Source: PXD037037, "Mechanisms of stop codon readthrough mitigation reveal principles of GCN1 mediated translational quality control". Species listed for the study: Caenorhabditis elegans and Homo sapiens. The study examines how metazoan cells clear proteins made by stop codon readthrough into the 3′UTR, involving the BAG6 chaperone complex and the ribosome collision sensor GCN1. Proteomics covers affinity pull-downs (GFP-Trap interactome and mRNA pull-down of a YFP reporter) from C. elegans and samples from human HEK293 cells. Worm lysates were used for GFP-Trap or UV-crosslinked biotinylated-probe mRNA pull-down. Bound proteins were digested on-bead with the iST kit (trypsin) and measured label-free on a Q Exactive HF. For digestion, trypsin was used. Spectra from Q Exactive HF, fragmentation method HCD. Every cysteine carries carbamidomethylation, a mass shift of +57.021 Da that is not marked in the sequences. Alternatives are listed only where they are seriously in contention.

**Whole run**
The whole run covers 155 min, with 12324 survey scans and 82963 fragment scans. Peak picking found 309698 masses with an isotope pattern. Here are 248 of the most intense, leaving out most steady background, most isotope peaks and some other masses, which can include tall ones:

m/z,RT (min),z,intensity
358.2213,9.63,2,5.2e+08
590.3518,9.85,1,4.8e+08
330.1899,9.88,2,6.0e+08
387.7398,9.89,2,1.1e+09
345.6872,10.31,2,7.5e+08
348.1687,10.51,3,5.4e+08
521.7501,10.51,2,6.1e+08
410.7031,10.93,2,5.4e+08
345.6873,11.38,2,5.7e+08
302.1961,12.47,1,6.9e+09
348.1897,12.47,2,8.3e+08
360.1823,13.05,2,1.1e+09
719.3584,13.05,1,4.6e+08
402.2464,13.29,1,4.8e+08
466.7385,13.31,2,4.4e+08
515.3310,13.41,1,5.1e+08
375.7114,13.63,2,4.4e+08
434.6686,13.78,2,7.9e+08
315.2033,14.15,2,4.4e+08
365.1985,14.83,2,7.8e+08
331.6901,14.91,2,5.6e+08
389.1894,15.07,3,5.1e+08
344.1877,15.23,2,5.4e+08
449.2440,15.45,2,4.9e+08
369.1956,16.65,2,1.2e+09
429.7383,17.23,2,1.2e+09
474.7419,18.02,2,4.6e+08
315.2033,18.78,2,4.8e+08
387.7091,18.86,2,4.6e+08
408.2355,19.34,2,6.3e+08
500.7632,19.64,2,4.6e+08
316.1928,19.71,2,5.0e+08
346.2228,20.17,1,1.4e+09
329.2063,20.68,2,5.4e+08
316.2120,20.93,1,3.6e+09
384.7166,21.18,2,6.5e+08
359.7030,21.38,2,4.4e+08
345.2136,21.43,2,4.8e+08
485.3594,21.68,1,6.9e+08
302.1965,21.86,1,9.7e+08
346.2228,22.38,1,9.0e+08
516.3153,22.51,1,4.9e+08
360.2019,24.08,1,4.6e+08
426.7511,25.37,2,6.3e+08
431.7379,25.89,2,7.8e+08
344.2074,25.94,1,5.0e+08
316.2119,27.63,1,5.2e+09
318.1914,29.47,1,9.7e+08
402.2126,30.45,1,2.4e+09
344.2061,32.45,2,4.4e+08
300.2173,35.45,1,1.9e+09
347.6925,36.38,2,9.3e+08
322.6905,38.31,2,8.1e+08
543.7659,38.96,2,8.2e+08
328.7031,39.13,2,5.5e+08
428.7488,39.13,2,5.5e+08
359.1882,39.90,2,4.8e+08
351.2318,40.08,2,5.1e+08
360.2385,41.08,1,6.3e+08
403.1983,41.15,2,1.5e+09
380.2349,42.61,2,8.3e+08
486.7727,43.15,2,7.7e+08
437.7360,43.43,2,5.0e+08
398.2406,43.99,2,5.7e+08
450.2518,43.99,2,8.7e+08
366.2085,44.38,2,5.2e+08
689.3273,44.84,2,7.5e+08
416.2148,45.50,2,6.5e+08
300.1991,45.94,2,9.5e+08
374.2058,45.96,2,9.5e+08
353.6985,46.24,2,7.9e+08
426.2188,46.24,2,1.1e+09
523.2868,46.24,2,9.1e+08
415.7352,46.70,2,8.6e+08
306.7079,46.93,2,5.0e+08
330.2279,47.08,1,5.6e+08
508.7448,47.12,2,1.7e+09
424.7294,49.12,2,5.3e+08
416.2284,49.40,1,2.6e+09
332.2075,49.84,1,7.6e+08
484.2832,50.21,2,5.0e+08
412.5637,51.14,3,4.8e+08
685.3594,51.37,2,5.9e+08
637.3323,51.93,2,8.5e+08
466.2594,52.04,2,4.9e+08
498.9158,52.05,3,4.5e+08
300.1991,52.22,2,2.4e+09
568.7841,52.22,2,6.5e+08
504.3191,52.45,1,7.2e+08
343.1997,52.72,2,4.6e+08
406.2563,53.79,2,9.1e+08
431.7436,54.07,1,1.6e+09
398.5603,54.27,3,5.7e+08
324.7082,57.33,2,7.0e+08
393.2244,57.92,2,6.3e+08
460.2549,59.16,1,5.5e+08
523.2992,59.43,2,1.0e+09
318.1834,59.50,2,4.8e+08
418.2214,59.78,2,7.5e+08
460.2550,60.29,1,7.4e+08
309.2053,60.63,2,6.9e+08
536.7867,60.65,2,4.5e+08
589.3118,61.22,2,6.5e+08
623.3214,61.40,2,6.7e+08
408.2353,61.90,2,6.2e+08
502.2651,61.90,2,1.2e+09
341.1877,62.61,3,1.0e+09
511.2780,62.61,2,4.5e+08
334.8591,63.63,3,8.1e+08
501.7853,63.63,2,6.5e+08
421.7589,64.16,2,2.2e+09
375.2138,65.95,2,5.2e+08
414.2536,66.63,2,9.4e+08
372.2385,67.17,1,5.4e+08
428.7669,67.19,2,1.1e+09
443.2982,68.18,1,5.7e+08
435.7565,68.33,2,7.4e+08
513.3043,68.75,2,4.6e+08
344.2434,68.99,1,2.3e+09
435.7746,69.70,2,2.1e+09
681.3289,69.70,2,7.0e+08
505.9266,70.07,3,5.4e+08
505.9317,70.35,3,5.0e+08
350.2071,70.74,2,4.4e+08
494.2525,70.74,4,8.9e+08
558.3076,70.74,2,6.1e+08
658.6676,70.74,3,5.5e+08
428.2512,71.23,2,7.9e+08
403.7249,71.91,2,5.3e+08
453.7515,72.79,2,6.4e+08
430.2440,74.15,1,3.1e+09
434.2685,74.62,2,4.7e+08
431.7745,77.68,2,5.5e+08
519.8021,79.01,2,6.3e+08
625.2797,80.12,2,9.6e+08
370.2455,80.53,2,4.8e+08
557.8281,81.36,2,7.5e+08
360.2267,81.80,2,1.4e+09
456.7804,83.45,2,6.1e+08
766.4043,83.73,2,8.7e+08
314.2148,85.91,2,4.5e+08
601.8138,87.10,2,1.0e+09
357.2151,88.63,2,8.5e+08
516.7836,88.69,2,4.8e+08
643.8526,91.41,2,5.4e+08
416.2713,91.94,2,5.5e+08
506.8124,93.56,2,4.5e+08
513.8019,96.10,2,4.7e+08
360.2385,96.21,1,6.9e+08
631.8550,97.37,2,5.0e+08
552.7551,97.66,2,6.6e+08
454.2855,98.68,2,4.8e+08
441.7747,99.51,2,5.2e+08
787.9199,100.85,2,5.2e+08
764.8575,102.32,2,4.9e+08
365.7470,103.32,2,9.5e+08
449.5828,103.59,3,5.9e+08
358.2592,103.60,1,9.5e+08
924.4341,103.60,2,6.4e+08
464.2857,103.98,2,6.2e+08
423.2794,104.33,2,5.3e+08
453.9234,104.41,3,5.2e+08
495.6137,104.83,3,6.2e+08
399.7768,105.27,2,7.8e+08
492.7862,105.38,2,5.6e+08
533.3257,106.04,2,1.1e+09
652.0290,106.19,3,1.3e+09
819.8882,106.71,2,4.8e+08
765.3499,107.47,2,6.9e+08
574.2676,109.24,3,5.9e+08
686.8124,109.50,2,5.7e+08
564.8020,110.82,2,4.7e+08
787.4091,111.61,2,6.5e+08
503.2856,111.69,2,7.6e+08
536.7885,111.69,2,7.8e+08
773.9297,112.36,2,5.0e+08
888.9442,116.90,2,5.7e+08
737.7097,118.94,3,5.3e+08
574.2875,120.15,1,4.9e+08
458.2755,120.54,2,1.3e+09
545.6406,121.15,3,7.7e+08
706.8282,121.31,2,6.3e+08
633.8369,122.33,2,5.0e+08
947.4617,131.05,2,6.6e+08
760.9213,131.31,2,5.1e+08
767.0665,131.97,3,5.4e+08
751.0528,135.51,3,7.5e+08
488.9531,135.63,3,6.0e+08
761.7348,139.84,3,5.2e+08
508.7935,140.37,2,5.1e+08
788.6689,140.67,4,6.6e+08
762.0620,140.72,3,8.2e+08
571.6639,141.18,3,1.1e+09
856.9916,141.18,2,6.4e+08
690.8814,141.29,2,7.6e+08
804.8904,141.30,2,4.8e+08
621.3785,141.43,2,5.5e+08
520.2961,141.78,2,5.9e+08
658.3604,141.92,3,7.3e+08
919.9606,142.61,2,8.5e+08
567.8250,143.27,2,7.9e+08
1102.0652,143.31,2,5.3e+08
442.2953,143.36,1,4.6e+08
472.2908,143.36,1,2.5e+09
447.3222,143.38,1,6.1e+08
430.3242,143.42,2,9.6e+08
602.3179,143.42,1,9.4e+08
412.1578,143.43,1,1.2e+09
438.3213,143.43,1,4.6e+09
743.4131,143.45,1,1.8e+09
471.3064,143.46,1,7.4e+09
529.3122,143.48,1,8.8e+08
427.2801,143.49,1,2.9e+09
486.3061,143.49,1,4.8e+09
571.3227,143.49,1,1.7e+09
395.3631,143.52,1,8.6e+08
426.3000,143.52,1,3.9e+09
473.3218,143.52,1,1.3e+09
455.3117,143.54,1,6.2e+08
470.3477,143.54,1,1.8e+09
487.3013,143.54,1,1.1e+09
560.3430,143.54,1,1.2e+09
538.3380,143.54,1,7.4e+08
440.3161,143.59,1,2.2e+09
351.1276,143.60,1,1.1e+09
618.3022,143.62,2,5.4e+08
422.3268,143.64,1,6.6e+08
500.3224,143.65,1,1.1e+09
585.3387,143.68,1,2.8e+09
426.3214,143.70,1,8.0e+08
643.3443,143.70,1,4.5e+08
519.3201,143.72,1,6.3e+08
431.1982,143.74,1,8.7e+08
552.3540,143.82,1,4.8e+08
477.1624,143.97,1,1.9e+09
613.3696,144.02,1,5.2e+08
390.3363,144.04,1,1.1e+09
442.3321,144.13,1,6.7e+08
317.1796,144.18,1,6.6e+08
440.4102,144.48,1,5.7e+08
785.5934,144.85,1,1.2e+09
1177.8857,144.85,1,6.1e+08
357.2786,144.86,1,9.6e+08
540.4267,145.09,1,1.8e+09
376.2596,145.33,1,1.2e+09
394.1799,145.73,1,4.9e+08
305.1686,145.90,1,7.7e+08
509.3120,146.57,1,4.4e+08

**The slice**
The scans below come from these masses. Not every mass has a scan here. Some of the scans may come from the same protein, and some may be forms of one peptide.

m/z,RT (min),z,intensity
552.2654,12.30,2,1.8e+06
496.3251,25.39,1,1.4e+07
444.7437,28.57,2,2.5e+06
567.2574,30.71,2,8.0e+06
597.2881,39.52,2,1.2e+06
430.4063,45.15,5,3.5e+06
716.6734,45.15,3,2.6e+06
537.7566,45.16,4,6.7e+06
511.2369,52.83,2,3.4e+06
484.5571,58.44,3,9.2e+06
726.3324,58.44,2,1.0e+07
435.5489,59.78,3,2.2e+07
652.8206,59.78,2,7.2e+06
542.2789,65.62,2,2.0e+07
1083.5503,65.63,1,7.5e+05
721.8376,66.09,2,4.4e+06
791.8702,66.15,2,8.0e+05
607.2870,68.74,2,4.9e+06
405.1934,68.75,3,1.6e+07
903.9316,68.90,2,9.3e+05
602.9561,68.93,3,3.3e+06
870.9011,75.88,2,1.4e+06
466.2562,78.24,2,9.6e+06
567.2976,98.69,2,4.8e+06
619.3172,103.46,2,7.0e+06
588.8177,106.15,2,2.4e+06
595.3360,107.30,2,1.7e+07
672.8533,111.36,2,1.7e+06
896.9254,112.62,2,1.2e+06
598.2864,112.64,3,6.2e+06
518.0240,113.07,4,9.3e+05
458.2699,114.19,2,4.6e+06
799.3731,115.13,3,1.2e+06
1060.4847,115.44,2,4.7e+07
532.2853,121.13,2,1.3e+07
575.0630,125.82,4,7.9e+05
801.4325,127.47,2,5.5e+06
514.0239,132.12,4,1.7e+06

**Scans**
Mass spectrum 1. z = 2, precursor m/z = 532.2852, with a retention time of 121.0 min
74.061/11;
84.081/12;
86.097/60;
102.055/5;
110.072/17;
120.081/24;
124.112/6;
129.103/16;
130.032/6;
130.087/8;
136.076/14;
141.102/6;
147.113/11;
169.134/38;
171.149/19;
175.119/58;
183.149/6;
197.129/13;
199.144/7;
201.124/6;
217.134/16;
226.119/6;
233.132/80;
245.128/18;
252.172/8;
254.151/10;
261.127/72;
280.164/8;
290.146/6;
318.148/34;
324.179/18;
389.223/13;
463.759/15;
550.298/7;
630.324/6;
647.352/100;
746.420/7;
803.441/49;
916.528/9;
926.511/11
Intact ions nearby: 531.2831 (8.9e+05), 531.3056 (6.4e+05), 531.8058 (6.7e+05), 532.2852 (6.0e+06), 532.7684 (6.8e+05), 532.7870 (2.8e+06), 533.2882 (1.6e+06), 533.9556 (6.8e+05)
Explained peaks:
- y1, 175.119
- y2, 290.146
- y4, 550.298
- y5, 647.352
- y5^2+, 324.179
- y6, 746.420
- y7, 803.441
- y8, 916.528
- b2, 261.127
- b3, 318.148
- y5-NH3, 630.324
- b2-CH4SO, 197.129
- b3-CH4SO, 254.151
- a2, 233.132
- int(PF-CO), 217.134
- int(PF), 245.128
- immonium L/I, 86.097
- immonium F, 120.081
Proposed peptide: M[Oxidation]LGVPFIDR (99%)
Protein: Innexin-3 (inx-3, Q19746)

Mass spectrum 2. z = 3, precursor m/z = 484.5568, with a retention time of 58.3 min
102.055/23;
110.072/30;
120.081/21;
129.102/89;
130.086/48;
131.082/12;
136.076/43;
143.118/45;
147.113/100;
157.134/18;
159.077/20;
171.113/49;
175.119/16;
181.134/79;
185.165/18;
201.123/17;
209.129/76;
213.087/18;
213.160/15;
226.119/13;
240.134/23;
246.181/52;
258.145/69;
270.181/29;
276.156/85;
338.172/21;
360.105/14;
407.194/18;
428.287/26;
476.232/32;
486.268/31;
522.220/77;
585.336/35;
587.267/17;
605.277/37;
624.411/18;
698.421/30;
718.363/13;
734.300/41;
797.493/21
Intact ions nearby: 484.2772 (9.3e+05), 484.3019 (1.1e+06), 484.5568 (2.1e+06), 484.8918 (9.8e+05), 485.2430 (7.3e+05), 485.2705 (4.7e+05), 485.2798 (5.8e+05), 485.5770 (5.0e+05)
Explained peaks:
- y1, 147.113
- y2, 246.181
- y4, 476.232
- y5, 605.277
- y6, 718.363
- b3, 407.194
- b4, 522.220
- b6, 734.300
- y1-H2O, 129.102
- y1-NH3, 130.086
- y5-H2O, 587.267
- int(EDD), 360.105
- immonium E, 102.055
- immonium Y, 136.076
Proposed peptide: KYDDPDLEDDVK (99%)
Protein: Probable V-type proton ATPase subunit H 2 (vha-15, Q22494)

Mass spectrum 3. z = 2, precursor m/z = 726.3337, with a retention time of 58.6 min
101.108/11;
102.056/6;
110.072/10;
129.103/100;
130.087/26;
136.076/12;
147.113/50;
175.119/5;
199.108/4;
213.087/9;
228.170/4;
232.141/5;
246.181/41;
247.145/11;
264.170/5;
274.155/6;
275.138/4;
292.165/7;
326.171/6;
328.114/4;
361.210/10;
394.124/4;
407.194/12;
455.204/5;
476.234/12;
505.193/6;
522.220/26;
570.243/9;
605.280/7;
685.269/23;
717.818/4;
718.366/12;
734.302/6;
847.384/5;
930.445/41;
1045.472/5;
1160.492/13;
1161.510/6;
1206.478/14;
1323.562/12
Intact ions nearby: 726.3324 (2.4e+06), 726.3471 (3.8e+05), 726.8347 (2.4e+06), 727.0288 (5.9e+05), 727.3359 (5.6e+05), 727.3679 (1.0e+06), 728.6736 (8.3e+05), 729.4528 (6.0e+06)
Same neutral mass as scan 2, in a different charge state and at about the same time. Recurring here: that scan's b3, b4, b6, y1, y2, y4, y5 and y6.
Explained peaks:
- y1, 147.113
- y2, 246.181
- y3, 361.210
- y4, 476.234
- y5, 605.280
- y6, 718.366
- y8, 930.445
- y9, 1045.472
- y10, 1160.492
- y11, 1323.562
- b2, 292.165
- b3, 407.194
- b4, 522.220
- b6, 734.302
- b7, 847.384
- b10, 1206.478
- y1-H2O, 129.103
- y1-NH3, 130.087
- y2-H2O, 228.170
- b2-H2O, 274.155
- b2-NH3, 275.138
- b4-NH3, 505.193
- a1, 101.108
- a2, 264.170
- precursor-NH3^2+, 717.818
- int(DP), 213.087
- int(PDL), 326.171
- int(DDP), 328.114
- int(YDD), 394.124
- int(PDLED), 570.243
- int(PDLEDD), 685.269
- immonium E, 102.056
- immonium Y, 136.076
Proposed peptide: KYDDPDLEDDVK (99%)
Protein: Probable V-type proton ATPase subunit H 2 (vha-15, Q22494)

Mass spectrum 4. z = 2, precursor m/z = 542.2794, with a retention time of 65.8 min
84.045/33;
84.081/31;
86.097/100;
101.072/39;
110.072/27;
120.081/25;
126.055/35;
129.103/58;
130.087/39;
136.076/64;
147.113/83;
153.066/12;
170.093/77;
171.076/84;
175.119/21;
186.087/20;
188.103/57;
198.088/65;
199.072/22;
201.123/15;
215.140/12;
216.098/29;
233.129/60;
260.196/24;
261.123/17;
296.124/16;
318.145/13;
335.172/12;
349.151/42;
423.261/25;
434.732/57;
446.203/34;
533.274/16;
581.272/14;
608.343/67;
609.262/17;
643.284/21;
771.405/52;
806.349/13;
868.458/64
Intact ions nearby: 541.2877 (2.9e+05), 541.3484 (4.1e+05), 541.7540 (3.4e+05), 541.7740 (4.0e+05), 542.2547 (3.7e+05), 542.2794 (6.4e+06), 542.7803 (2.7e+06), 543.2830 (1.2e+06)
Explained peaks:
- y1, 147.113
- y2, 260.196
- y3, 423.261
- y5, 608.343
- y6, 771.405
- y7, 868.458
- y7^2+, 434.732
- b2, 216.098
- y1-H2O, 129.103
- y1-NH3, 130.087
- b2-H2O, 198.088
- b2-NH3, 199.072
- b3-NH3, 296.124
- b6-H2O, 643.284
- b7-H2O, 806.349
- a1, 101.072
- a2, 188.103
- precursor-H2O^2+, 533.274
- int(GQ), 186.087
- int(PY-CO), 233.129
- int(PY), 261.123
- int(PYG), 318.145
- int(YGQ), 349.151
- int(PYGQ), 446.203
- immonium Q-NH3, 84.045
- immonium K-NH3, 84.081
- immonium L/I, 86.097
- immonium Y, 136.076
Proposed peptide: QSPYGQYLK (99%)
Protein: LiPid Depleted (lpd-9, Q22641)

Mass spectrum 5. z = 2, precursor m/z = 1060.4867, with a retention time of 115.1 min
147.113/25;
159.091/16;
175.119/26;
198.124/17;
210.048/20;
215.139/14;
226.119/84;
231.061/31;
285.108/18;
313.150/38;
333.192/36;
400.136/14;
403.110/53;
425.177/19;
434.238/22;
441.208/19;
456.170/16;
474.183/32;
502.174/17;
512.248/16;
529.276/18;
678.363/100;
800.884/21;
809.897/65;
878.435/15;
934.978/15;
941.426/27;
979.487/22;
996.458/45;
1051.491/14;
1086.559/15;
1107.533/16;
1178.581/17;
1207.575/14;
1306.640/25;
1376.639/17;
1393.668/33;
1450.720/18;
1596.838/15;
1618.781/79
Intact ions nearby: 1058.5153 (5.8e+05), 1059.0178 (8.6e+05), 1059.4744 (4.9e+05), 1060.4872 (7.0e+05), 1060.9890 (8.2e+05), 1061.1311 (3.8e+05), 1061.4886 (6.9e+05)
Explained peaks: no ion series assigned
Proposed peptide: no confident match

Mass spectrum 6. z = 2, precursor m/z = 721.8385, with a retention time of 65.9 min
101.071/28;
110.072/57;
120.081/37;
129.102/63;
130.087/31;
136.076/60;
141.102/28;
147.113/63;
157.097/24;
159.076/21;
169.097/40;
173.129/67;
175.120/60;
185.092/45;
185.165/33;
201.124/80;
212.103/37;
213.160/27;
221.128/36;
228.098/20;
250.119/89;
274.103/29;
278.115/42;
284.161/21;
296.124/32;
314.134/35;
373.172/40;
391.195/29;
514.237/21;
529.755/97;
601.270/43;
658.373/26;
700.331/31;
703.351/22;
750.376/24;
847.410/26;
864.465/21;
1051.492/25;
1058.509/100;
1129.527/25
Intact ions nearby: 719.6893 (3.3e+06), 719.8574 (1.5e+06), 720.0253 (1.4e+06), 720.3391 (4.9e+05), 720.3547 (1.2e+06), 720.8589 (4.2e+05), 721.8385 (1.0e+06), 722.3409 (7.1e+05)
Explained peaks:
- y1, 175.120
- y4, 514.237
- y5, 601.270
- y6, 700.331
- y7, 847.410
- y9, 1058.509
- y9^2+, 529.755
- y10, 1129.527
- b3, 314.134
- b3-H2O, 296.124
- immonium H, 110.072
- immonium F, 120.081
Proposed peptide: [Acetyl]-SSPAPNFVSHSDR (99%)
Protein: Beta'-coat protein (CELE_Y41C4A.32, A0A1D3PDA8)

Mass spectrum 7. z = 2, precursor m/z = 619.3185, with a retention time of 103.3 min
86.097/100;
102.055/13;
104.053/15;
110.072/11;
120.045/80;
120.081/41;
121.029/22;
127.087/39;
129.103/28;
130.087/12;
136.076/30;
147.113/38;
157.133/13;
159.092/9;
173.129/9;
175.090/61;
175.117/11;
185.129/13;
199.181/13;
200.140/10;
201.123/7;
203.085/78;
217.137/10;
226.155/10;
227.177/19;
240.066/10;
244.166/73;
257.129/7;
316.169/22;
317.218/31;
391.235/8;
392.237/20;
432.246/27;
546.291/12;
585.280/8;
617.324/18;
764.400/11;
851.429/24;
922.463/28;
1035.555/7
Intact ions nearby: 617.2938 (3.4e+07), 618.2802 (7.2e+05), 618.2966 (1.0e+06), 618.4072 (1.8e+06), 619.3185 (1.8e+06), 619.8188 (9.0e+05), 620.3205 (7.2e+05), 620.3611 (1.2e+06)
Explained peaks:
- y1, 147.113
- y3, 317.218
- y4, 432.246
- y5, 546.291
- y6, 617.324
- y7, 764.400
- y8, 851.429
- y9, 922.463
- y10, 1035.555
- b2, 203.085
- b3, 316.169
- y1-H2O, 129.103
- y1-NH3, 130.087
- a2, 175.090
- int(IA-CO), 157.133
- int(IA), 185.129
- immonium L/I, 86.097
- immonium M, 104.053
- immonium F, 120.081
Proposed peptide: AMIASFANN[Deamidated]GLK (98%)
Protein: Innexin-3 (inx-3, Q19746)

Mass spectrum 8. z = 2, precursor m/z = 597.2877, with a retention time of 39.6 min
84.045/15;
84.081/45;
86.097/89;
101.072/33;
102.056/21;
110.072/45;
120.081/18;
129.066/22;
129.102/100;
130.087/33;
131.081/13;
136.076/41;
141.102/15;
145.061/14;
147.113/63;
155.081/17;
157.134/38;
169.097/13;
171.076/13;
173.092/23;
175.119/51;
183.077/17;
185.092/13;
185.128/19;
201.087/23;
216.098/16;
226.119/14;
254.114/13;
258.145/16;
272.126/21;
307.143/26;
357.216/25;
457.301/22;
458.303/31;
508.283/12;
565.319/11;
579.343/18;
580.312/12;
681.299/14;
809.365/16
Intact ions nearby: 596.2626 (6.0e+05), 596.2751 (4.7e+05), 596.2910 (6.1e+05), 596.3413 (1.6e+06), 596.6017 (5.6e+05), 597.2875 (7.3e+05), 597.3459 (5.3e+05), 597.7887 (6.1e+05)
Explained peaks:
- y1, 147.113
- y2, 307.143
- y5, 681.299
- y6, 809.365
- b2, 201.087
- b3, 272.126
- y1-H2O, 129.102
- y1-NH3, 130.087
- b2-H2O, 183.077
- b3-H2O, 254.114
- a1, 102.056
- a2, 173.092
- immonium E-H2O, 84.045
- immonium K-NH3, 84.081
- immonium L/I, 86.097
- immonium Q, 101.072
Proposed peptide: EAALQM[Oxidation]VQCK (99%)
Protein: Probable V-type proton ATPase subunit H 2 (vha-15, Q22494)

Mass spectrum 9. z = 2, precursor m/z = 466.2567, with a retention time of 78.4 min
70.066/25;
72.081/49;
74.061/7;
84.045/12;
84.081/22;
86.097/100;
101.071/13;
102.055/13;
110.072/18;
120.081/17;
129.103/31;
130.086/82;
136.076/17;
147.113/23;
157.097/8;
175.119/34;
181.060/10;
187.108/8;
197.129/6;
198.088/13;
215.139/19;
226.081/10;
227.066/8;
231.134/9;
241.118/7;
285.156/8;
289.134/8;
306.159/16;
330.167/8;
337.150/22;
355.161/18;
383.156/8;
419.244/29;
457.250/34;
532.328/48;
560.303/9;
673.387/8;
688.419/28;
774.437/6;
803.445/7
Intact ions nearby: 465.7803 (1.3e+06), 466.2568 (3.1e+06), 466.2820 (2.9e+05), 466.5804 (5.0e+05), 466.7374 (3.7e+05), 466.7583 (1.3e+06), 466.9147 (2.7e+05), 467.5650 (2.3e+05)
Explained peaks:
- y1, 175.119
- y2, 306.159
- y3, 419.244
- y4, 532.328
- y6, 688.419
- y7, 803.445
- y2-NH3, 289.134
- b2-H2O, 226.081
- b2-NH3, 227.066
- b4-NH3, 383.156
- a1, 101.071
- precursor-H2O^2+, 457.250
- int(GV-CO), 129.103
- int(GV), 157.097
- immonium V, 72.081
- immonium Q-NH3, 84.045
- immonium L/I, 86.097
Proposed peptide: QDGVLLMR (99%)
Protein: Innexin-3 (inx-3, Q19746)

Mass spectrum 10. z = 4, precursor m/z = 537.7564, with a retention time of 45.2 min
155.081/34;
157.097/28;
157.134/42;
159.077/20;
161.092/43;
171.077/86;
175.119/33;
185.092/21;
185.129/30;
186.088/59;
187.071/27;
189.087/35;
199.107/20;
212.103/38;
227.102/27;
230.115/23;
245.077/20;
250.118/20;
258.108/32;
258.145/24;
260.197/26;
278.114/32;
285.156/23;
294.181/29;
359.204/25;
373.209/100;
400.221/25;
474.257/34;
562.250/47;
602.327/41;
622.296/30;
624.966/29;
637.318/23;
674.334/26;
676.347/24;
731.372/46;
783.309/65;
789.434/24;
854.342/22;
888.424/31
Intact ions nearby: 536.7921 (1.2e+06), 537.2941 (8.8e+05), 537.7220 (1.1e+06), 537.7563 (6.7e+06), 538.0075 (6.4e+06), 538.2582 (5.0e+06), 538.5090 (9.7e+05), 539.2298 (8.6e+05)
Explained peaks:
- y3, 373.209
- y4, 474.257
- y5, 637.318
- y11^2+, 674.334
- y15^2+, 888.424
- b2, 189.087
- y2-H2O, 258.145
- b2-H2O, 171.077
- b3-H2O, 258.108
- a2, 161.092
Proposed peptide: STSPGLEEGHHEHLYTPEK (90%)
Protein: Innexin-3 (inx-3, Q19746)

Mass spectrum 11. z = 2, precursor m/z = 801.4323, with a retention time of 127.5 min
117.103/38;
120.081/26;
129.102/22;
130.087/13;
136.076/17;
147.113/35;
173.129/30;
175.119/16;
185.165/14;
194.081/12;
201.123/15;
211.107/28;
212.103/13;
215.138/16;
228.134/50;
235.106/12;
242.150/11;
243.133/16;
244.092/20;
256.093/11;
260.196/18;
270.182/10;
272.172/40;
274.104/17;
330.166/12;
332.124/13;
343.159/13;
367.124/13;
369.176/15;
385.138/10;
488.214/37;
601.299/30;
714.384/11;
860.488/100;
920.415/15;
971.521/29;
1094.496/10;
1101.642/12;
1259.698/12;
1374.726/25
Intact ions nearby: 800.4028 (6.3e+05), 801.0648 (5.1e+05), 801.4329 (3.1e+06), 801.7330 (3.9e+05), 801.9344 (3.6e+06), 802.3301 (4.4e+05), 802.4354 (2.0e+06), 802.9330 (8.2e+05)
Explained peaks:
- y1, 147.113
- y2, 260.196
- y7, 860.488
- y11, 1259.698
- y12, 1374.726
- b2, 228.134
- b3, 343.159
- y1-H2O, 129.102
- y1-NH3, 130.087
- y8-NH3, 971.521
- b2-NH3, 211.107
- int(PN), 212.103
- int(TL), 215.138
- int(LQ), 242.150
- int(EI), 243.133
- int(QD), 244.092
- int(DGT-H2O), 256.093
- int(DGT), 274.104
- int(PNFE), 488.214
- int(PNFEI), 601.299
- int(PNFEIL), 714.384
- immonium F, 120.081
Proposed peptide: VQDGTLQPNFEILK (90%)
Protein: COP9 signalosome complex subunit 6 (csn-6, Q95PZ0)

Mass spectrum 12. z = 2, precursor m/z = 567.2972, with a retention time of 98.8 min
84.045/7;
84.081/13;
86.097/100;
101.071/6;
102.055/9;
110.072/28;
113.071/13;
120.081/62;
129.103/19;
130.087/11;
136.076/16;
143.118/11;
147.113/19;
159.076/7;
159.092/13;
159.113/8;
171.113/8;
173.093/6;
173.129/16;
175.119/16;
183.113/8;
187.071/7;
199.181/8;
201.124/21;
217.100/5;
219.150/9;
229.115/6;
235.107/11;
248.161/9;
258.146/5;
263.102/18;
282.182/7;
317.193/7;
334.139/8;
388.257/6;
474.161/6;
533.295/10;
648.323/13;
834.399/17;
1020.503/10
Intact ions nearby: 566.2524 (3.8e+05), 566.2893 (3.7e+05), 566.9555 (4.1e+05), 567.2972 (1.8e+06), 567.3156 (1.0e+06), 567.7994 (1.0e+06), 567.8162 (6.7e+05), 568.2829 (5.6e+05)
Explained peaks:
- y1, 147.113
- y2, 248.161
- y5, 533.295
- y6, 648.323
- y7, 834.399
- y9, 1020.503
- b2, 201.124
- y1-H2O, 129.103
- y1-NH3, 130.087
- y5-H2O^2+, 258.146
- b2-H2O, 183.113
- b3-H2O, 282.182
- a2, 173.129
- int(WDGD), 474.161
- immonium K-NH3, 84.081
- immonium L/I, 86.097
- immonium W, 159.092
Proposed peptide: ISVWDGDITK (99%)
Protein: Macro domain-containing protein (B0035.3, Q17432)

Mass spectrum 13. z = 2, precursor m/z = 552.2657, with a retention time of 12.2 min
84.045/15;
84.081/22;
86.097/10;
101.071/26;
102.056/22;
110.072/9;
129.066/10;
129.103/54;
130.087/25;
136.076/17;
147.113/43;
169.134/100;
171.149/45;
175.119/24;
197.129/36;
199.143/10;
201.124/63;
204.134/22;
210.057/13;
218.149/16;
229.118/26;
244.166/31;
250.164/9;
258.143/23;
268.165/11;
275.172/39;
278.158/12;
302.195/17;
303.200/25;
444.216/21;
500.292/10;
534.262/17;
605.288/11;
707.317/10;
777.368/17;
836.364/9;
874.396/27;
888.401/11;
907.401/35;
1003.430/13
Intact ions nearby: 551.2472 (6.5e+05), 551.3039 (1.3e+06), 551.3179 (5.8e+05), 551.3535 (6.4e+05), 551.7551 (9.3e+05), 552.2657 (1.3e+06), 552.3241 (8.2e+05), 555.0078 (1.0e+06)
Explained peaks:
- y1, 147.113
- y2, 275.172
- y6, 707.317
- y7, 836.364
- y8, 907.401
- b2, 197.129
- b3, 268.165
- y1-H2O, 129.103
- y1-NH3, 130.087
- y2-NH3, 258.143
- a2, 169.134
- immonium E-H2O, 84.045
- immonium K-NH3, 84.081
- immonium Q, 101.071
- immonium E, 102.056
Proposed peptide: PVAESESEQK (99%)
Protein: mRNA cap guanine-N(7) methyltransferase (tag-72, Q9XVS1)

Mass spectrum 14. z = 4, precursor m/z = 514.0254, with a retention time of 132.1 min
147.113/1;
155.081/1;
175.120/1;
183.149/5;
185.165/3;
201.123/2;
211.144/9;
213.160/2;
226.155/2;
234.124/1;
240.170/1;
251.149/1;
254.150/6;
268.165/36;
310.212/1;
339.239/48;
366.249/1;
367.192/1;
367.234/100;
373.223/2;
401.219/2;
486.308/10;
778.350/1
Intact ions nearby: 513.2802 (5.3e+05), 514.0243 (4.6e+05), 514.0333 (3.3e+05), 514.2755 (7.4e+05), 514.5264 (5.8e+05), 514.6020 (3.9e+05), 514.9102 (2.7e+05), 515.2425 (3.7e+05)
Explained peaks:
- y1, 175.120
- y6, 778.350
- b2, 213.160
- a2, 185.165
Proposed peptide: VLLHPLVIMQMSEHYSR (60%); or none of these (40%)
Protein: COP9 signalosome complex subunit 6 (csn-6, Q95PZ0), if the peptide is right

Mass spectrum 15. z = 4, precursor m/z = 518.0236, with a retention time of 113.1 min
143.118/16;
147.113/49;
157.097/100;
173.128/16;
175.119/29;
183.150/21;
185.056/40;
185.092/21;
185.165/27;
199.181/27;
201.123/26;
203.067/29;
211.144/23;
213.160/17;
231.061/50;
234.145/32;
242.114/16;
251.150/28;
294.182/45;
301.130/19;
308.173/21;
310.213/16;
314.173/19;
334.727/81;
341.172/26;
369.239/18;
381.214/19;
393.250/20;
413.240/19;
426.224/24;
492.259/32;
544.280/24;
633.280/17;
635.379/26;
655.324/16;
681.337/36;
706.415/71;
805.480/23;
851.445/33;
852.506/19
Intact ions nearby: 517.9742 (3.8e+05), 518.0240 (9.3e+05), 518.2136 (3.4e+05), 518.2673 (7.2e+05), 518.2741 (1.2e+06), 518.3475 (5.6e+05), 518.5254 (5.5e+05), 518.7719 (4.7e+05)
Explained peaks:
- y1, 175.119
- b2, 213.160
- a2, 185.165
Proposed peptide: VLLHPLVIMQM[Oxidation]SEHYSR (35%); or VLLHPLVIM[Oxidation]QMSEHYSR (15%); or none of these (50%)
Protein: COP9 signalosome complex subunit 6 (csn-6, Q95PZ0), if the peptide is right

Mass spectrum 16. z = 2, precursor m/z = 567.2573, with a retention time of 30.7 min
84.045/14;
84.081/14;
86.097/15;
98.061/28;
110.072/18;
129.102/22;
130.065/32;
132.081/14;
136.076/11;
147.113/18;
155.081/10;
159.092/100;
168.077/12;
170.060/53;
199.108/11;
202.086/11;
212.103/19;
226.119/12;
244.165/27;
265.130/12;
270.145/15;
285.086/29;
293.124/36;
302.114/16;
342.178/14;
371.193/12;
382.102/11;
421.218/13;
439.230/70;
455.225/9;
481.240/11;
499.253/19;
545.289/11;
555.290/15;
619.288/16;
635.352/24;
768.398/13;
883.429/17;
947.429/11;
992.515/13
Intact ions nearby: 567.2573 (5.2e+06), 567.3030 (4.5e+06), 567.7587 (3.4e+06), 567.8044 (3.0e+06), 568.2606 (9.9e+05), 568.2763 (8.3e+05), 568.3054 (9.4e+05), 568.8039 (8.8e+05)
Explained peaks:
- y1, 147.113
- y2, 244.165
- y5, 619.288
- y8, 947.429
- b2, 302.114
- y1-H2O, 129.102
- y5-CH4SO, 555.290
- y7-CH4SO, 768.398
- y8-CH4SO, 883.429
- immonium K-NH3, 84.081
- immonium W, 159.092
Proposed peptide: WDNVNNM[Oxidation]PK (99%)
Protein: LiPid Depleted (lpd-9, Q22641)

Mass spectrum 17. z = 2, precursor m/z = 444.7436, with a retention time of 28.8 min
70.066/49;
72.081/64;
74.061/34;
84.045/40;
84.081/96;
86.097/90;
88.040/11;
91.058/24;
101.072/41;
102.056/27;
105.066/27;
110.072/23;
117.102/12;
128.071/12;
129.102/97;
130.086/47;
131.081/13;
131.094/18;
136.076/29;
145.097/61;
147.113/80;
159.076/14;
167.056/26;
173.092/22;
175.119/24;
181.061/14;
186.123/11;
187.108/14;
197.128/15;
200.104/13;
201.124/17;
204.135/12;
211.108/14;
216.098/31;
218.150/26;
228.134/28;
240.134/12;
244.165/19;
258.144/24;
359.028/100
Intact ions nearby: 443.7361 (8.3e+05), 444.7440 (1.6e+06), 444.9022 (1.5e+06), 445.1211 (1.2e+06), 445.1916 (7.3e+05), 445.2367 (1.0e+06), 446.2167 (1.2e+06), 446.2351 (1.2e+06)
Explained peaks:
- y1, 147.113
- y2, 218.150
- b2, 216.098
- y1-H2O, 129.102
- y1-NH3, 130.086
- y2-NH3, 201.124
- immonium V, 72.081
- immonium E-H2O, 84.045
- immonium K-NH3, 84.081
- immonium L/I, 86.097
- immonium Q, 101.072
- immonium E, 102.056
Proposed peptide: SQEVINAK (35%); or SQLINDAK (20%); or none of these (45%)

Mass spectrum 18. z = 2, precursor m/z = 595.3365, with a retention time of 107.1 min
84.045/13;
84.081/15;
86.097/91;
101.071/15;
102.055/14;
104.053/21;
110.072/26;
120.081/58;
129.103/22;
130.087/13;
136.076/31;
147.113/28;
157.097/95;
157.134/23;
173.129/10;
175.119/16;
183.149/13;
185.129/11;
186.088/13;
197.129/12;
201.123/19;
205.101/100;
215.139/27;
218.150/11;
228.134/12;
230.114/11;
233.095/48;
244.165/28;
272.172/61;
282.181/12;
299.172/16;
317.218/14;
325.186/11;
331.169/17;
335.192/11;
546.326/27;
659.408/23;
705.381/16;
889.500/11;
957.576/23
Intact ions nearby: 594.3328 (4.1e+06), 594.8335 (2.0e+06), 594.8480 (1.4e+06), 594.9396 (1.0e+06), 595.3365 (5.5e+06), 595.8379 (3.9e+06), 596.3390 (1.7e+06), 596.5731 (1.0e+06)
Explained peaks:
- y1, 147.113
- y2, 218.150
- y3, 317.218
- y5, 546.326
- y6, 659.408
- y9, 957.576
- b2, 233.095
- y1-H2O, 129.103
- y1-NH3, 130.087
- y2-NH3, 201.123
- a2, 205.101
- int(AN), 186.088
- int(IT-H2O), 197.129
- int(IT), 215.139
- int(NL), 228.134
- int(TQ), 230.114
- int(ANL), 299.172
- immonium Q-NH3, 84.045
- immonium K-NH3, 84.081
- immonium L/I, 86.097
- immonium Q, 101.071
- immonium M, 104.053
Proposed peptide: TMANLITQVAK (99%)
Protein: Probable V-type proton ATPase subunit H 2 (vha-15, Q22494)

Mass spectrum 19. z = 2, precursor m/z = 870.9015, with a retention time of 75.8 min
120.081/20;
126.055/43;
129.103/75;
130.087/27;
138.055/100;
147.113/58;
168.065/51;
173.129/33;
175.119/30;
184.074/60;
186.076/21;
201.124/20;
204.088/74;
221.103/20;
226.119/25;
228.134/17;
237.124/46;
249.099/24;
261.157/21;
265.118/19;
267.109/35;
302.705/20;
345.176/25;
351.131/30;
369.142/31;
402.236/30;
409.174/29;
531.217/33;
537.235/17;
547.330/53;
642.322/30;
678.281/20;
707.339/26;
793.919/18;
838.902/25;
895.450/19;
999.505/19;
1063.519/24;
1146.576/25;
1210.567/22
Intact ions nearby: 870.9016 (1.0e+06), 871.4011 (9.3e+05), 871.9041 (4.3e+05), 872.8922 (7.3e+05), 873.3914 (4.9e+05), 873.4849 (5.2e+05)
Explained peaks:
- y1, 147.113
- y3, 409.174
- y4, 537.235
- y6, 707.339
- y9, 1063.519
- y10, 1210.567
- b2, 265.118
- b4, 531.217
- b5, 678.281
- y1-H2O, 129.103
- y1-NH3, 130.087
- y3-CH4SO, 345.176
- y9-CH4SO, 999.505
- y10-CH4SO, 1146.576
- a2, 237.124
- precursor-CH4SO^2+, 838.902
- immonium F, 120.081
Proposed peptide: TYEHFNEIGIQM[Oxidation]DK (99%)
Protein: NADPH--cytochrome P450 reductase (emb-8, Q09590)

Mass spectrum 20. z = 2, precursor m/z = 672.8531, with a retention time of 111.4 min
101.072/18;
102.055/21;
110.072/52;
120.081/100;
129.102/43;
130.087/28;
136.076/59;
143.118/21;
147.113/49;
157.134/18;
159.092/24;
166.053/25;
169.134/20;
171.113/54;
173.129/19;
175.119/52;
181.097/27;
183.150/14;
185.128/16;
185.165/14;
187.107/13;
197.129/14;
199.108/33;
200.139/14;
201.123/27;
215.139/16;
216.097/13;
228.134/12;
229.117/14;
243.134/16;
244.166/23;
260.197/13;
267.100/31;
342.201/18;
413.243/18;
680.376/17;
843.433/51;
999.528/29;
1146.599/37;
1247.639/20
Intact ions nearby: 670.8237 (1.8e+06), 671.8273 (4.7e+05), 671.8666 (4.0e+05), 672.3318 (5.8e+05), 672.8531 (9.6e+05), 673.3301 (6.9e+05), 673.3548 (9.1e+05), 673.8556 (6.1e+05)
Explained peaks:
- y1, 175.119
- y6, 680.376
- y7, 843.433
- y9, 999.528
- y10, 1146.599
- y11, 1247.639
- b2, 199.108
- b2-H2O, 181.097
- a2, 171.113
- int(AI-CO), 157.134
- int(AI), 185.128
- immonium F, 120.081
- immonium Y, 136.076
Proposed peptide: PTFGVYYGTAIR (99%)
Protein: NADH dehydrogenase [ubiquinone] 1 beta subcomplex subunit 6 (ndub-6, Q23597)

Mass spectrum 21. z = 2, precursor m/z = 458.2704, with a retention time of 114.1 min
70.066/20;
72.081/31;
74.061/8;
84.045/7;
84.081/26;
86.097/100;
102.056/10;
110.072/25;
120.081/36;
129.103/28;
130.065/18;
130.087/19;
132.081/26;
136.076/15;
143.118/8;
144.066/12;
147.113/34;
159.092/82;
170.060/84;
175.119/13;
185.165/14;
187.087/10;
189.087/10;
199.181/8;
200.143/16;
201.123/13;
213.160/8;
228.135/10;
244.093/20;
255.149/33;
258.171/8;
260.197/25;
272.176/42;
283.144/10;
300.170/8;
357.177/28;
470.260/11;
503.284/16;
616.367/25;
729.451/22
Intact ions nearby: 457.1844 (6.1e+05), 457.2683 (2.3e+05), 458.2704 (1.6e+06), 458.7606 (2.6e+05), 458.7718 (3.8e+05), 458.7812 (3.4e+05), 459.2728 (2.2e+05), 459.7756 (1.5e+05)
Explained peaks:
- y1, 147.113
- y2, 260.197
- y4, 503.284
- y5, 616.367
- y6, 729.451
- b2, 300.170
- y1-H2O, 129.103
- y1-NH3, 130.087
- a2, 272.176
- int(INE), 357.177
- int(LINE), 470.260
- immonium E-H2O, 84.045
- immonium K-NH3, 84.081
- immonium L/I, 86.097
- immonium E, 102.056
- immonium W, 159.092
Proposed peptide: WLINELK (99%)
Protein: R151.8A protein (R151.8A, G5EG26)

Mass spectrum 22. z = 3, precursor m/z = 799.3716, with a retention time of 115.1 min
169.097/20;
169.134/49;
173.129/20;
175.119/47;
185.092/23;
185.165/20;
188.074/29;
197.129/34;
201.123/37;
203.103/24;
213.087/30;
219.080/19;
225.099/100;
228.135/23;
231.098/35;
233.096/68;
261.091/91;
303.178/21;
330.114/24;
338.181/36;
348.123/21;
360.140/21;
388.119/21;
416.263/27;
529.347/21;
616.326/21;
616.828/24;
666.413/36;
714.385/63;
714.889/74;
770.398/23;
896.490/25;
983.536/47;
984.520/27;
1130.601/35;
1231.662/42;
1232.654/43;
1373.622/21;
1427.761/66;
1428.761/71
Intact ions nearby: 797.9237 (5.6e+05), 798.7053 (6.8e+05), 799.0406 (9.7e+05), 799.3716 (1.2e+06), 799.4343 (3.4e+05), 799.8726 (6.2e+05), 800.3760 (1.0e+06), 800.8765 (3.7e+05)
Explained peaks:
- y1, 175.119
- y2, 303.178
- y3, 416.263
- y4, 529.347
- y5, 666.413
- y7, 896.490
- y8, 983.536
- y9, 1130.601
- y10, 1231.662
- y10^2+, 616.326
- y12, 1427.761
- y12^2+, 714.385
- b2, 261.091
- y13-NH3^2+, 770.398
- a2, 233.096
- int(PV-CO), 169.134
- int(VT-CO), 173.129
- int(PV), 197.129
- int(VT), 201.123
- int(ET-CO), 203.103
- int(ET-H2O), 213.087
- int(M[Oxidation]A), 219.080
- int(ET), 231.098
- int(EM[Oxidation]A-H2O), 330.114
- int(EM[Oxidation]A), 348.123
- int(ETE), 360.140
- y10^2+ M+1, 616.828
- y12^2+ M+1, 714.889
- y12 M+1, 1428.761
Proposed peptide: METEEM[Oxidation]AEPVTFSTEHLLQR at M+2 (98%)
Protein: COP9 signalosome complex subunit 6 (csn-6, Q95PZ0)

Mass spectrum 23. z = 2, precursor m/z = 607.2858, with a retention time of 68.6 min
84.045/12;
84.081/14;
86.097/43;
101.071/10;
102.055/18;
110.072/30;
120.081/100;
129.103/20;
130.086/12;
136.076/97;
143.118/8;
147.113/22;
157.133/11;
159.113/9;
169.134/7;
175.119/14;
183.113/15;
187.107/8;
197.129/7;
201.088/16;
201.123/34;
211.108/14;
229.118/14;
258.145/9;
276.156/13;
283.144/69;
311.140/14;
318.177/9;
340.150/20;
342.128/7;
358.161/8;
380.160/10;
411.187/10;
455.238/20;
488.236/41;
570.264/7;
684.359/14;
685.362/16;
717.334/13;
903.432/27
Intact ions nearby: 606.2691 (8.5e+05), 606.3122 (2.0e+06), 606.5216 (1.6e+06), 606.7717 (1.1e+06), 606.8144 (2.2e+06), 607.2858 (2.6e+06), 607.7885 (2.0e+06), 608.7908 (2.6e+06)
Explained peaks:
- y1, 147.113
- y3, 318.177
- y4, 455.238
- y5, 570.264
- y6, 717.334
- y8, 903.432
- b2, 311.140
- y1-H2O, 129.103
- y1-NH3, 130.086
- b3-H2O, 380.160
- a2, 283.144
- int(SV-CO), 159.113
- int(SV), 187.107
- immonium K-NH3, 84.081
- immonium H, 110.072
- immonium F, 120.081
- immonium Y, 136.076
Proposed peptide: FYSVFDHGNK (99%)
Protein: Aspartic protease 3 (asp-3, P55956)

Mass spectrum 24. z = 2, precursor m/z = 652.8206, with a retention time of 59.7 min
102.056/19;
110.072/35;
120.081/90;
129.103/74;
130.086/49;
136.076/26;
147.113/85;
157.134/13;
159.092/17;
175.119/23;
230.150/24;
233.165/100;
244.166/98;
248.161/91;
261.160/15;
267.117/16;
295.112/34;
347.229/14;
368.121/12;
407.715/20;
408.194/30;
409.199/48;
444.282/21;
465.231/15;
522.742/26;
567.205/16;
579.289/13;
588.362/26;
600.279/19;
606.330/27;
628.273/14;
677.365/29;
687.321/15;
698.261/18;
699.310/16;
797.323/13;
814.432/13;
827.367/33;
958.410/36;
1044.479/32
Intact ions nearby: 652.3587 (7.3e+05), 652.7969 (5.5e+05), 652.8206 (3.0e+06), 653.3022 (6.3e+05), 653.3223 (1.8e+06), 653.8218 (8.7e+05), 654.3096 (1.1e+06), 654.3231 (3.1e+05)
Explained peaks:
- y1, 147.113
- y2, 248.161
- y3, 347.229
- y6, 606.330
- y7, 677.365
- y8, 814.432
- y8^2+, 407.715
- y9^2+, 465.231
- y10, 1044.479
- y10^2+, 522.742
- y11^2+, 579.289
- b2, 261.160
- b5, 628.273
- b6, 699.310
- b8, 827.367
- b9, 958.410
- y1-H2O, 129.103
- y1-NH3, 130.086
- y2-H2O, 230.150
- a2, 233.165
- a5, 600.279
- int(DDH), 368.121
- immonium H, 110.072
- immonium F, 120.081
Proposed peptide: FIDDHAGAMVTK (99%)
Protein: Innexin-3 (inx-3, Q19746)

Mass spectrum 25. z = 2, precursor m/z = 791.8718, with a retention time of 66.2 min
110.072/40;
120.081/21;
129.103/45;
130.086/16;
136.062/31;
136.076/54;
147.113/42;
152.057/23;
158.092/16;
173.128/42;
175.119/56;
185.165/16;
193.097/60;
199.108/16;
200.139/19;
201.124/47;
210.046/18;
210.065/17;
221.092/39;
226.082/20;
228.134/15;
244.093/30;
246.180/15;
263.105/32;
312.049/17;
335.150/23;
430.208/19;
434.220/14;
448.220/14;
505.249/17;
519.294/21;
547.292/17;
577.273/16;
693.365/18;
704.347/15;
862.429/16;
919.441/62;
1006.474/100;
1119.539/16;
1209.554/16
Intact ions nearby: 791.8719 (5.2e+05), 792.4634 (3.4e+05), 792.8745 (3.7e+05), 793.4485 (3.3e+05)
Explained peaks:
- y1, 175.119
- y2, 335.150
- y3, 434.220
- y4, 505.249
- y6, 704.347
- y8, 862.429
- y9, 919.441
- y10, 1006.474
- y11, 1119.539
- b2, 221.092
- b5, 577.273
- y1-NH3, 158.092
- a2, 193.097
- int(LS-CO), 173.128
- int(NL-CO), 200.139
- int(LS), 201.124
- int(EN-H2O), 226.082
- int(NL), 228.134
- int(EN), 244.093
- immonium Y, 136.076
Proposed peptide: GYENLSGASQAAVCR (99%)
Protein: Small RNA 2'-O-methyltransferase (henn-1, P34283)

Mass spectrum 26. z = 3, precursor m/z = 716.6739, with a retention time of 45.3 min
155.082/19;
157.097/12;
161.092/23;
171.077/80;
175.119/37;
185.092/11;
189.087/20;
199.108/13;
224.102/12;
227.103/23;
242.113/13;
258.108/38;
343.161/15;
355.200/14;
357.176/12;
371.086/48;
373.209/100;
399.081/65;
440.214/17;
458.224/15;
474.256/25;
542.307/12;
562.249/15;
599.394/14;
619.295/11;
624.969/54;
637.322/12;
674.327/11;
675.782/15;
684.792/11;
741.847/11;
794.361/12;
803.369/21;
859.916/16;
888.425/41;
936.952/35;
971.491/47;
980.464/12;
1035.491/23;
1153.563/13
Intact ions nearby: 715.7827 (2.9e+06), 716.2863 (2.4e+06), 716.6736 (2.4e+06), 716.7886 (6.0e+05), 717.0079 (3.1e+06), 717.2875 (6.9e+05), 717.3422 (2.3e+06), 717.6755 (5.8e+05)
Same neutral mass as scan 10, at another charge and at about the same time. The peaks in common include scan 10's b2, y3, y4, y5, y11^2+ and y15^2+.
Explained peaks:
- y3, 373.209
- y4, 474.256
- y5, 637.322
- y9, 1153.563
- y11^2+, 674.327
- y13^2+, 803.369
- y14^2+, 859.916
- y15^2+, 888.425
- y16^2+, 936.952
- y16^3+, 624.969
- y17^2+, 980.464
- b2, 189.087
- y3-H2O, 355.200
- y13-H2O^2+, 794.361
- b2-H2O, 171.077
- b3-H2O, 258.108
- a2, 161.092
- int(PG), 155.082
- int(SP-CO), 157.097
- int(SP), 185.092
- int(TP), 199.108
- int(SPG-H2O), 224.102
- int(PE), 227.103
- int(SPG), 242.113
- int(TSPG), 343.161
Proposed peptide: STSPGLEEGHHEHLYTPEK (99%)
Protein: Innexin-3 (inx-3, Q19746)

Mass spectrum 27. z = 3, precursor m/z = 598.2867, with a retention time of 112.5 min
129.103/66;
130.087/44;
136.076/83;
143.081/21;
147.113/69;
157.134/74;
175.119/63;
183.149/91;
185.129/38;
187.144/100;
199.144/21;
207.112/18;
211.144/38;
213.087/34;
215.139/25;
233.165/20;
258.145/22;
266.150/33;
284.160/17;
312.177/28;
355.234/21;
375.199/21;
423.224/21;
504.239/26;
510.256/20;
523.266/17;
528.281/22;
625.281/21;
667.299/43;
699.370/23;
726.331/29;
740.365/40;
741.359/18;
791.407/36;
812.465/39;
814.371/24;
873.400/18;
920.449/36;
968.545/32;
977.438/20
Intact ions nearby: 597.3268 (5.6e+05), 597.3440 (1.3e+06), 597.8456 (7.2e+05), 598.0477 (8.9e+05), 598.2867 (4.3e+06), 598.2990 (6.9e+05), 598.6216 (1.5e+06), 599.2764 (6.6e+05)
Explained peaks:
- y1, 147.113
- y3, 423.224
- y4, 510.256
- y5, 625.281
- y6, 726.331
- y7, 873.400
- b2, 215.139
- b7, 791.407
- b8, 920.449
- y1-H2O, 129.103
- y1-NH3, 130.087
- y2-H2O, 258.145
- a2, 187.144
- immonium Y, 136.076
Proposed peptide: TIDRYAAEFTDSFEK (99%)
Protein: COP9 signalosome complex subunit 6 (csn-6, Q95PZ0)

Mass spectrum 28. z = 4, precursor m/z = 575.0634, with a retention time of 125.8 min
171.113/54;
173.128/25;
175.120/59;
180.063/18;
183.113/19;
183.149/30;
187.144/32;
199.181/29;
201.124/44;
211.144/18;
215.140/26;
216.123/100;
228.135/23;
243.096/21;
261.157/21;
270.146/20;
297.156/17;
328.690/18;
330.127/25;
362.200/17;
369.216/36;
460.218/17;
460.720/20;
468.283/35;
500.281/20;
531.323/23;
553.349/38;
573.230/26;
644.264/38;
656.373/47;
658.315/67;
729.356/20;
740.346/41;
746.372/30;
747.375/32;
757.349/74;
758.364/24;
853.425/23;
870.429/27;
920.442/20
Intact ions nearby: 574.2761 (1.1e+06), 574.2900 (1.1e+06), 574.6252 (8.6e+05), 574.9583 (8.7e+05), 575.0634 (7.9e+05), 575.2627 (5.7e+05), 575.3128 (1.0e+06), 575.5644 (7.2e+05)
Explained peaks:
- y2, 261.157
- y7, 656.373
- y7^2+, 328.690
- y14^3+, 500.281
- b2, 171.113
Proposed peptide: LGLGTLEDQDIHVHLPAGAVNK (60%); or none of these (40%)
Protein: Lon protease homolog 2, peroxisomal (lonp-2, Q9XW87), if the peptide is right

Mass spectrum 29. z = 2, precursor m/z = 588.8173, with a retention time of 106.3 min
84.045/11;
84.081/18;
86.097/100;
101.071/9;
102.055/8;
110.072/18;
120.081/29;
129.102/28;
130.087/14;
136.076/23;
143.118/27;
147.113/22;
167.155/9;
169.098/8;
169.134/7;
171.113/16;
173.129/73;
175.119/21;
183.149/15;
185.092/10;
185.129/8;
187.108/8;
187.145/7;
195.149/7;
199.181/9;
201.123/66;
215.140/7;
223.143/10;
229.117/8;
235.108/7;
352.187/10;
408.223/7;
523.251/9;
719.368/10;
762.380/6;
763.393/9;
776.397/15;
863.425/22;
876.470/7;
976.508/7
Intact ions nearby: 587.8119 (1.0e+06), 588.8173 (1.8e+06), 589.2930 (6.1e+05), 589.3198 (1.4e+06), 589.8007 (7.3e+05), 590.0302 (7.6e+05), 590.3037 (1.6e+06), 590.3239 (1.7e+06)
Explained peaks:
- y1, 147.113
- y3, 408.223
- y4, 523.251
- y6, 719.368
- y7, 776.397
- y8, 863.425
- y9, 976.508
- b2, 201.123
- y1-H2O, 129.102
- y1-NH3, 130.087
- a2, 173.129
- immonium K-NH3, 84.081
- immonium L/I, 86.097
- immonium F, 120.081
Proposed peptide: SLLSGPVN[Deamidated]NFK (95%)
Protein: Innexin-3 (inx-3, Q19746)

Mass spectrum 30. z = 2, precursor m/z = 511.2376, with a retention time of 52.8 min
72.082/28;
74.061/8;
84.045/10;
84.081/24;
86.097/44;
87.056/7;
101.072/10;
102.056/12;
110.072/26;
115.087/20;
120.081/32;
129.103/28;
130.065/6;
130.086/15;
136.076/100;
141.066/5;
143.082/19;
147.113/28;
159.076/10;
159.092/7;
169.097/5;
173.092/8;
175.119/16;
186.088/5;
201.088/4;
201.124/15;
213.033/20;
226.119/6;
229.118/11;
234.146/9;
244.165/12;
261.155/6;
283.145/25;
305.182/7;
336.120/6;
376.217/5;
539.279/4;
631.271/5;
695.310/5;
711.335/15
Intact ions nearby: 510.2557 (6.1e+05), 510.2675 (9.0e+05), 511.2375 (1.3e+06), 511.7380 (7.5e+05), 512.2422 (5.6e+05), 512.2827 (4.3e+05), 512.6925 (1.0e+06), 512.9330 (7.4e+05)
Explained peaks:
- y1, 147.113
- y2, 234.146
- y3, 305.182
- y4, 376.217
- y5, 539.279
- y7, 711.335
- y1-H2O, 129.103
- y1-NH3, 130.086
- a2, 283.145
- int(GDY), 336.120
- immonium K-NH3, 84.081
- immonium F, 120.081
- immonium Y, 136.076
Proposed peptide: YFGDYAASK (99%)
Protein: Macro domain-containing protein (B0035.3, Q17432)

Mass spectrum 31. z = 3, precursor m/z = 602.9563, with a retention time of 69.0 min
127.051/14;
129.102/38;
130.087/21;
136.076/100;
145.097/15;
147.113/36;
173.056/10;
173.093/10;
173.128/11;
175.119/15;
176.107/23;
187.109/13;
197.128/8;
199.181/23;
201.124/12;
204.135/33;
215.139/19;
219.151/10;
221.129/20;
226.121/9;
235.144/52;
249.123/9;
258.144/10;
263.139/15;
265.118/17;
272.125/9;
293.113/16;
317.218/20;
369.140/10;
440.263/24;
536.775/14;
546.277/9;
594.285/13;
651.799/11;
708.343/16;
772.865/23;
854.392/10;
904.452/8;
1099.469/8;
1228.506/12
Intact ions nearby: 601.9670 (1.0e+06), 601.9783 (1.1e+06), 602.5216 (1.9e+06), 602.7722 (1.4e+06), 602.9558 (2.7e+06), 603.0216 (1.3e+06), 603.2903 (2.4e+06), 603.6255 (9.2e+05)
Explained peaks:
- y1, 147.113
- y2, 204.135
- y3, 317.218
- y10^2+, 536.775
- y11^2+, 594.285
- y12^2+, 651.799
- y13^2+, 708.343
- y14^2+, 772.865
- y15^2+, 854.392
- b2, 263.139
- y1-H2O, 129.102
- y1-NH3, 130.087
- y2-NH3, 187.109
- a2, 235.144
- int(DG), 173.056
- int(YE-CO), 265.118
- int(YE), 293.113
- immonium Y, 136.076
Proposed peptide: VYEIDDGTRNPDDLGK (99%)
Protein: SCAVenger receptor (CD36 family) related (scav-2, G5EBM7)

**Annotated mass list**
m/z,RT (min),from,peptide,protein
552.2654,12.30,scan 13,PVAESESEQK,tag-72
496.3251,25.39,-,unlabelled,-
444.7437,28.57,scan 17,SQEVINAK (only a guess),-
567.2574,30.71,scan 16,WDNVNNM[Oxidation]PK,lpd-9
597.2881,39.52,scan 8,EAALQM[Oxidation]VQCK,vha-15
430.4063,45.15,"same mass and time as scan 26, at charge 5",STSPGLEEGHHEHLYTPEK,inx-3
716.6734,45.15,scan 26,STSPGLEEGHHEHLYTPEK,inx-3
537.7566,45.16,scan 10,STSPGLEEGHHEHLYTPEK,inx-3
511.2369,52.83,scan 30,YFGDYAASK,Macro domain-containing protein (Q17432)
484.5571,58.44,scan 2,KYDDPDLEDDVK,vha-15
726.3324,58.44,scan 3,KYDDPDLEDDVK,vha-15
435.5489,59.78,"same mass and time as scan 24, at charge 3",FIDDHAGAMVTK,inx-3
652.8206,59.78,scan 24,FIDDHAGAMVTK,inx-3
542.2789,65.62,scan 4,QSPYGQYLK,lpd-9
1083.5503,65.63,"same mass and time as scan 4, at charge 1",QSPYGQYLK,lpd-9
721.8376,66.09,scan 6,[Acetyl]-SSPAPNFVSHSDR,Beta'-coat protein (A0A1D3PDA8)
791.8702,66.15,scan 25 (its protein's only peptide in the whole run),GYENLSGASQAAVCR,henn-1 (rests on one peptide)
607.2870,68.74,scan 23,FYSVFDHGNK,asp-3
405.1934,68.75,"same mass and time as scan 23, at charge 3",FYSVFDHGNK,asp-3
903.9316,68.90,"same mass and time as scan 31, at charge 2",VYEIDDGTRNPDDLGK,scav-2
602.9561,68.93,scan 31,VYEIDDGTRNPDDLGK,scav-2
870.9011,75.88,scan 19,TYEHFNEIGIQM[Oxidation]DK,emb-8
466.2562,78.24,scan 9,QDGVLLMR,inx-3
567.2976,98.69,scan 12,ISVWDGDITK,Macro domain-containing protein (Q17432)
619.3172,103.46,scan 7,AMIASFANN[Deamidated]GLK,inx-3
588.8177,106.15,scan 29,SLLSGPVN[Deamidated]NFK,inx-3
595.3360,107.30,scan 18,TMANLITQVAK,vha-15
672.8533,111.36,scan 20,PTFGVYYGTAIR,ndub-6
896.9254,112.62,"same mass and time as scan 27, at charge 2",TIDRYAAEFTDSFEK,csn-6
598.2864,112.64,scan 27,TIDRYAAEFTDSFEK,csn-6
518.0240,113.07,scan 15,VLLHPLVIMQM[Oxidation]SEHYSR (only a guess),"csn-6, if the peptide is right"
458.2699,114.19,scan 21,WLINELK,R151.8A
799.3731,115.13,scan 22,METEEM[Oxidation]AEPVTFSTEHLLQR at M+2,csn-6
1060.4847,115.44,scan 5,unlabelled,-
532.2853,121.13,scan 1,M[Oxidation]LGVPFIDR,inx-3
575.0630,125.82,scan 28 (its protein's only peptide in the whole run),LGLGTLEDQDIHVHLPAGAVNK (uncertain),"lonp-2, if the peptide is right (rests on one peptide)"
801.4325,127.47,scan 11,VQDGTLQPNFEILK,csn-6
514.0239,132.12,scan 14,VLLHPLVIMQMSEHYSR (uncertain),"csn-6, if the peptide is right"

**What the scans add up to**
- Scans 1, 7, 9, 10, 24, 26 and 29: 6 peptides of Innexin-3 (inx-3, Q19746). These scans cover residues 1-9, 316-326, 330-361 and 389-407 of its 420 residues.
- Scans 2, 3, 8 and 18: 3 peptides of Probable V-type proton ATPase subunit H 2 (vha-15, Q22494). These scans cover residues 80-90, 291-300 and 312-323 of its 470 residues.
- Scans 4 and 16: 2 peptides of LiPid Depleted (lpd-9, Q22641). These scans cover residues 42-50 and 77-85 of its 131 residues.
- Scans 11, 22 and 27: 3 peptides of COP9 signalosome complex subunit 6 (csn-6, Q95PZ0). These scans cover residues 65-84, 230-243 and 254-268 of its 426 residues. Scans 14 and 15 may belong here too.
- Scans 12 and 30: 2 peptides of Macro domain-containing protein (B0035.3, Q17432). These scans cover residues 26-35 and 190-198 of its 203 residues.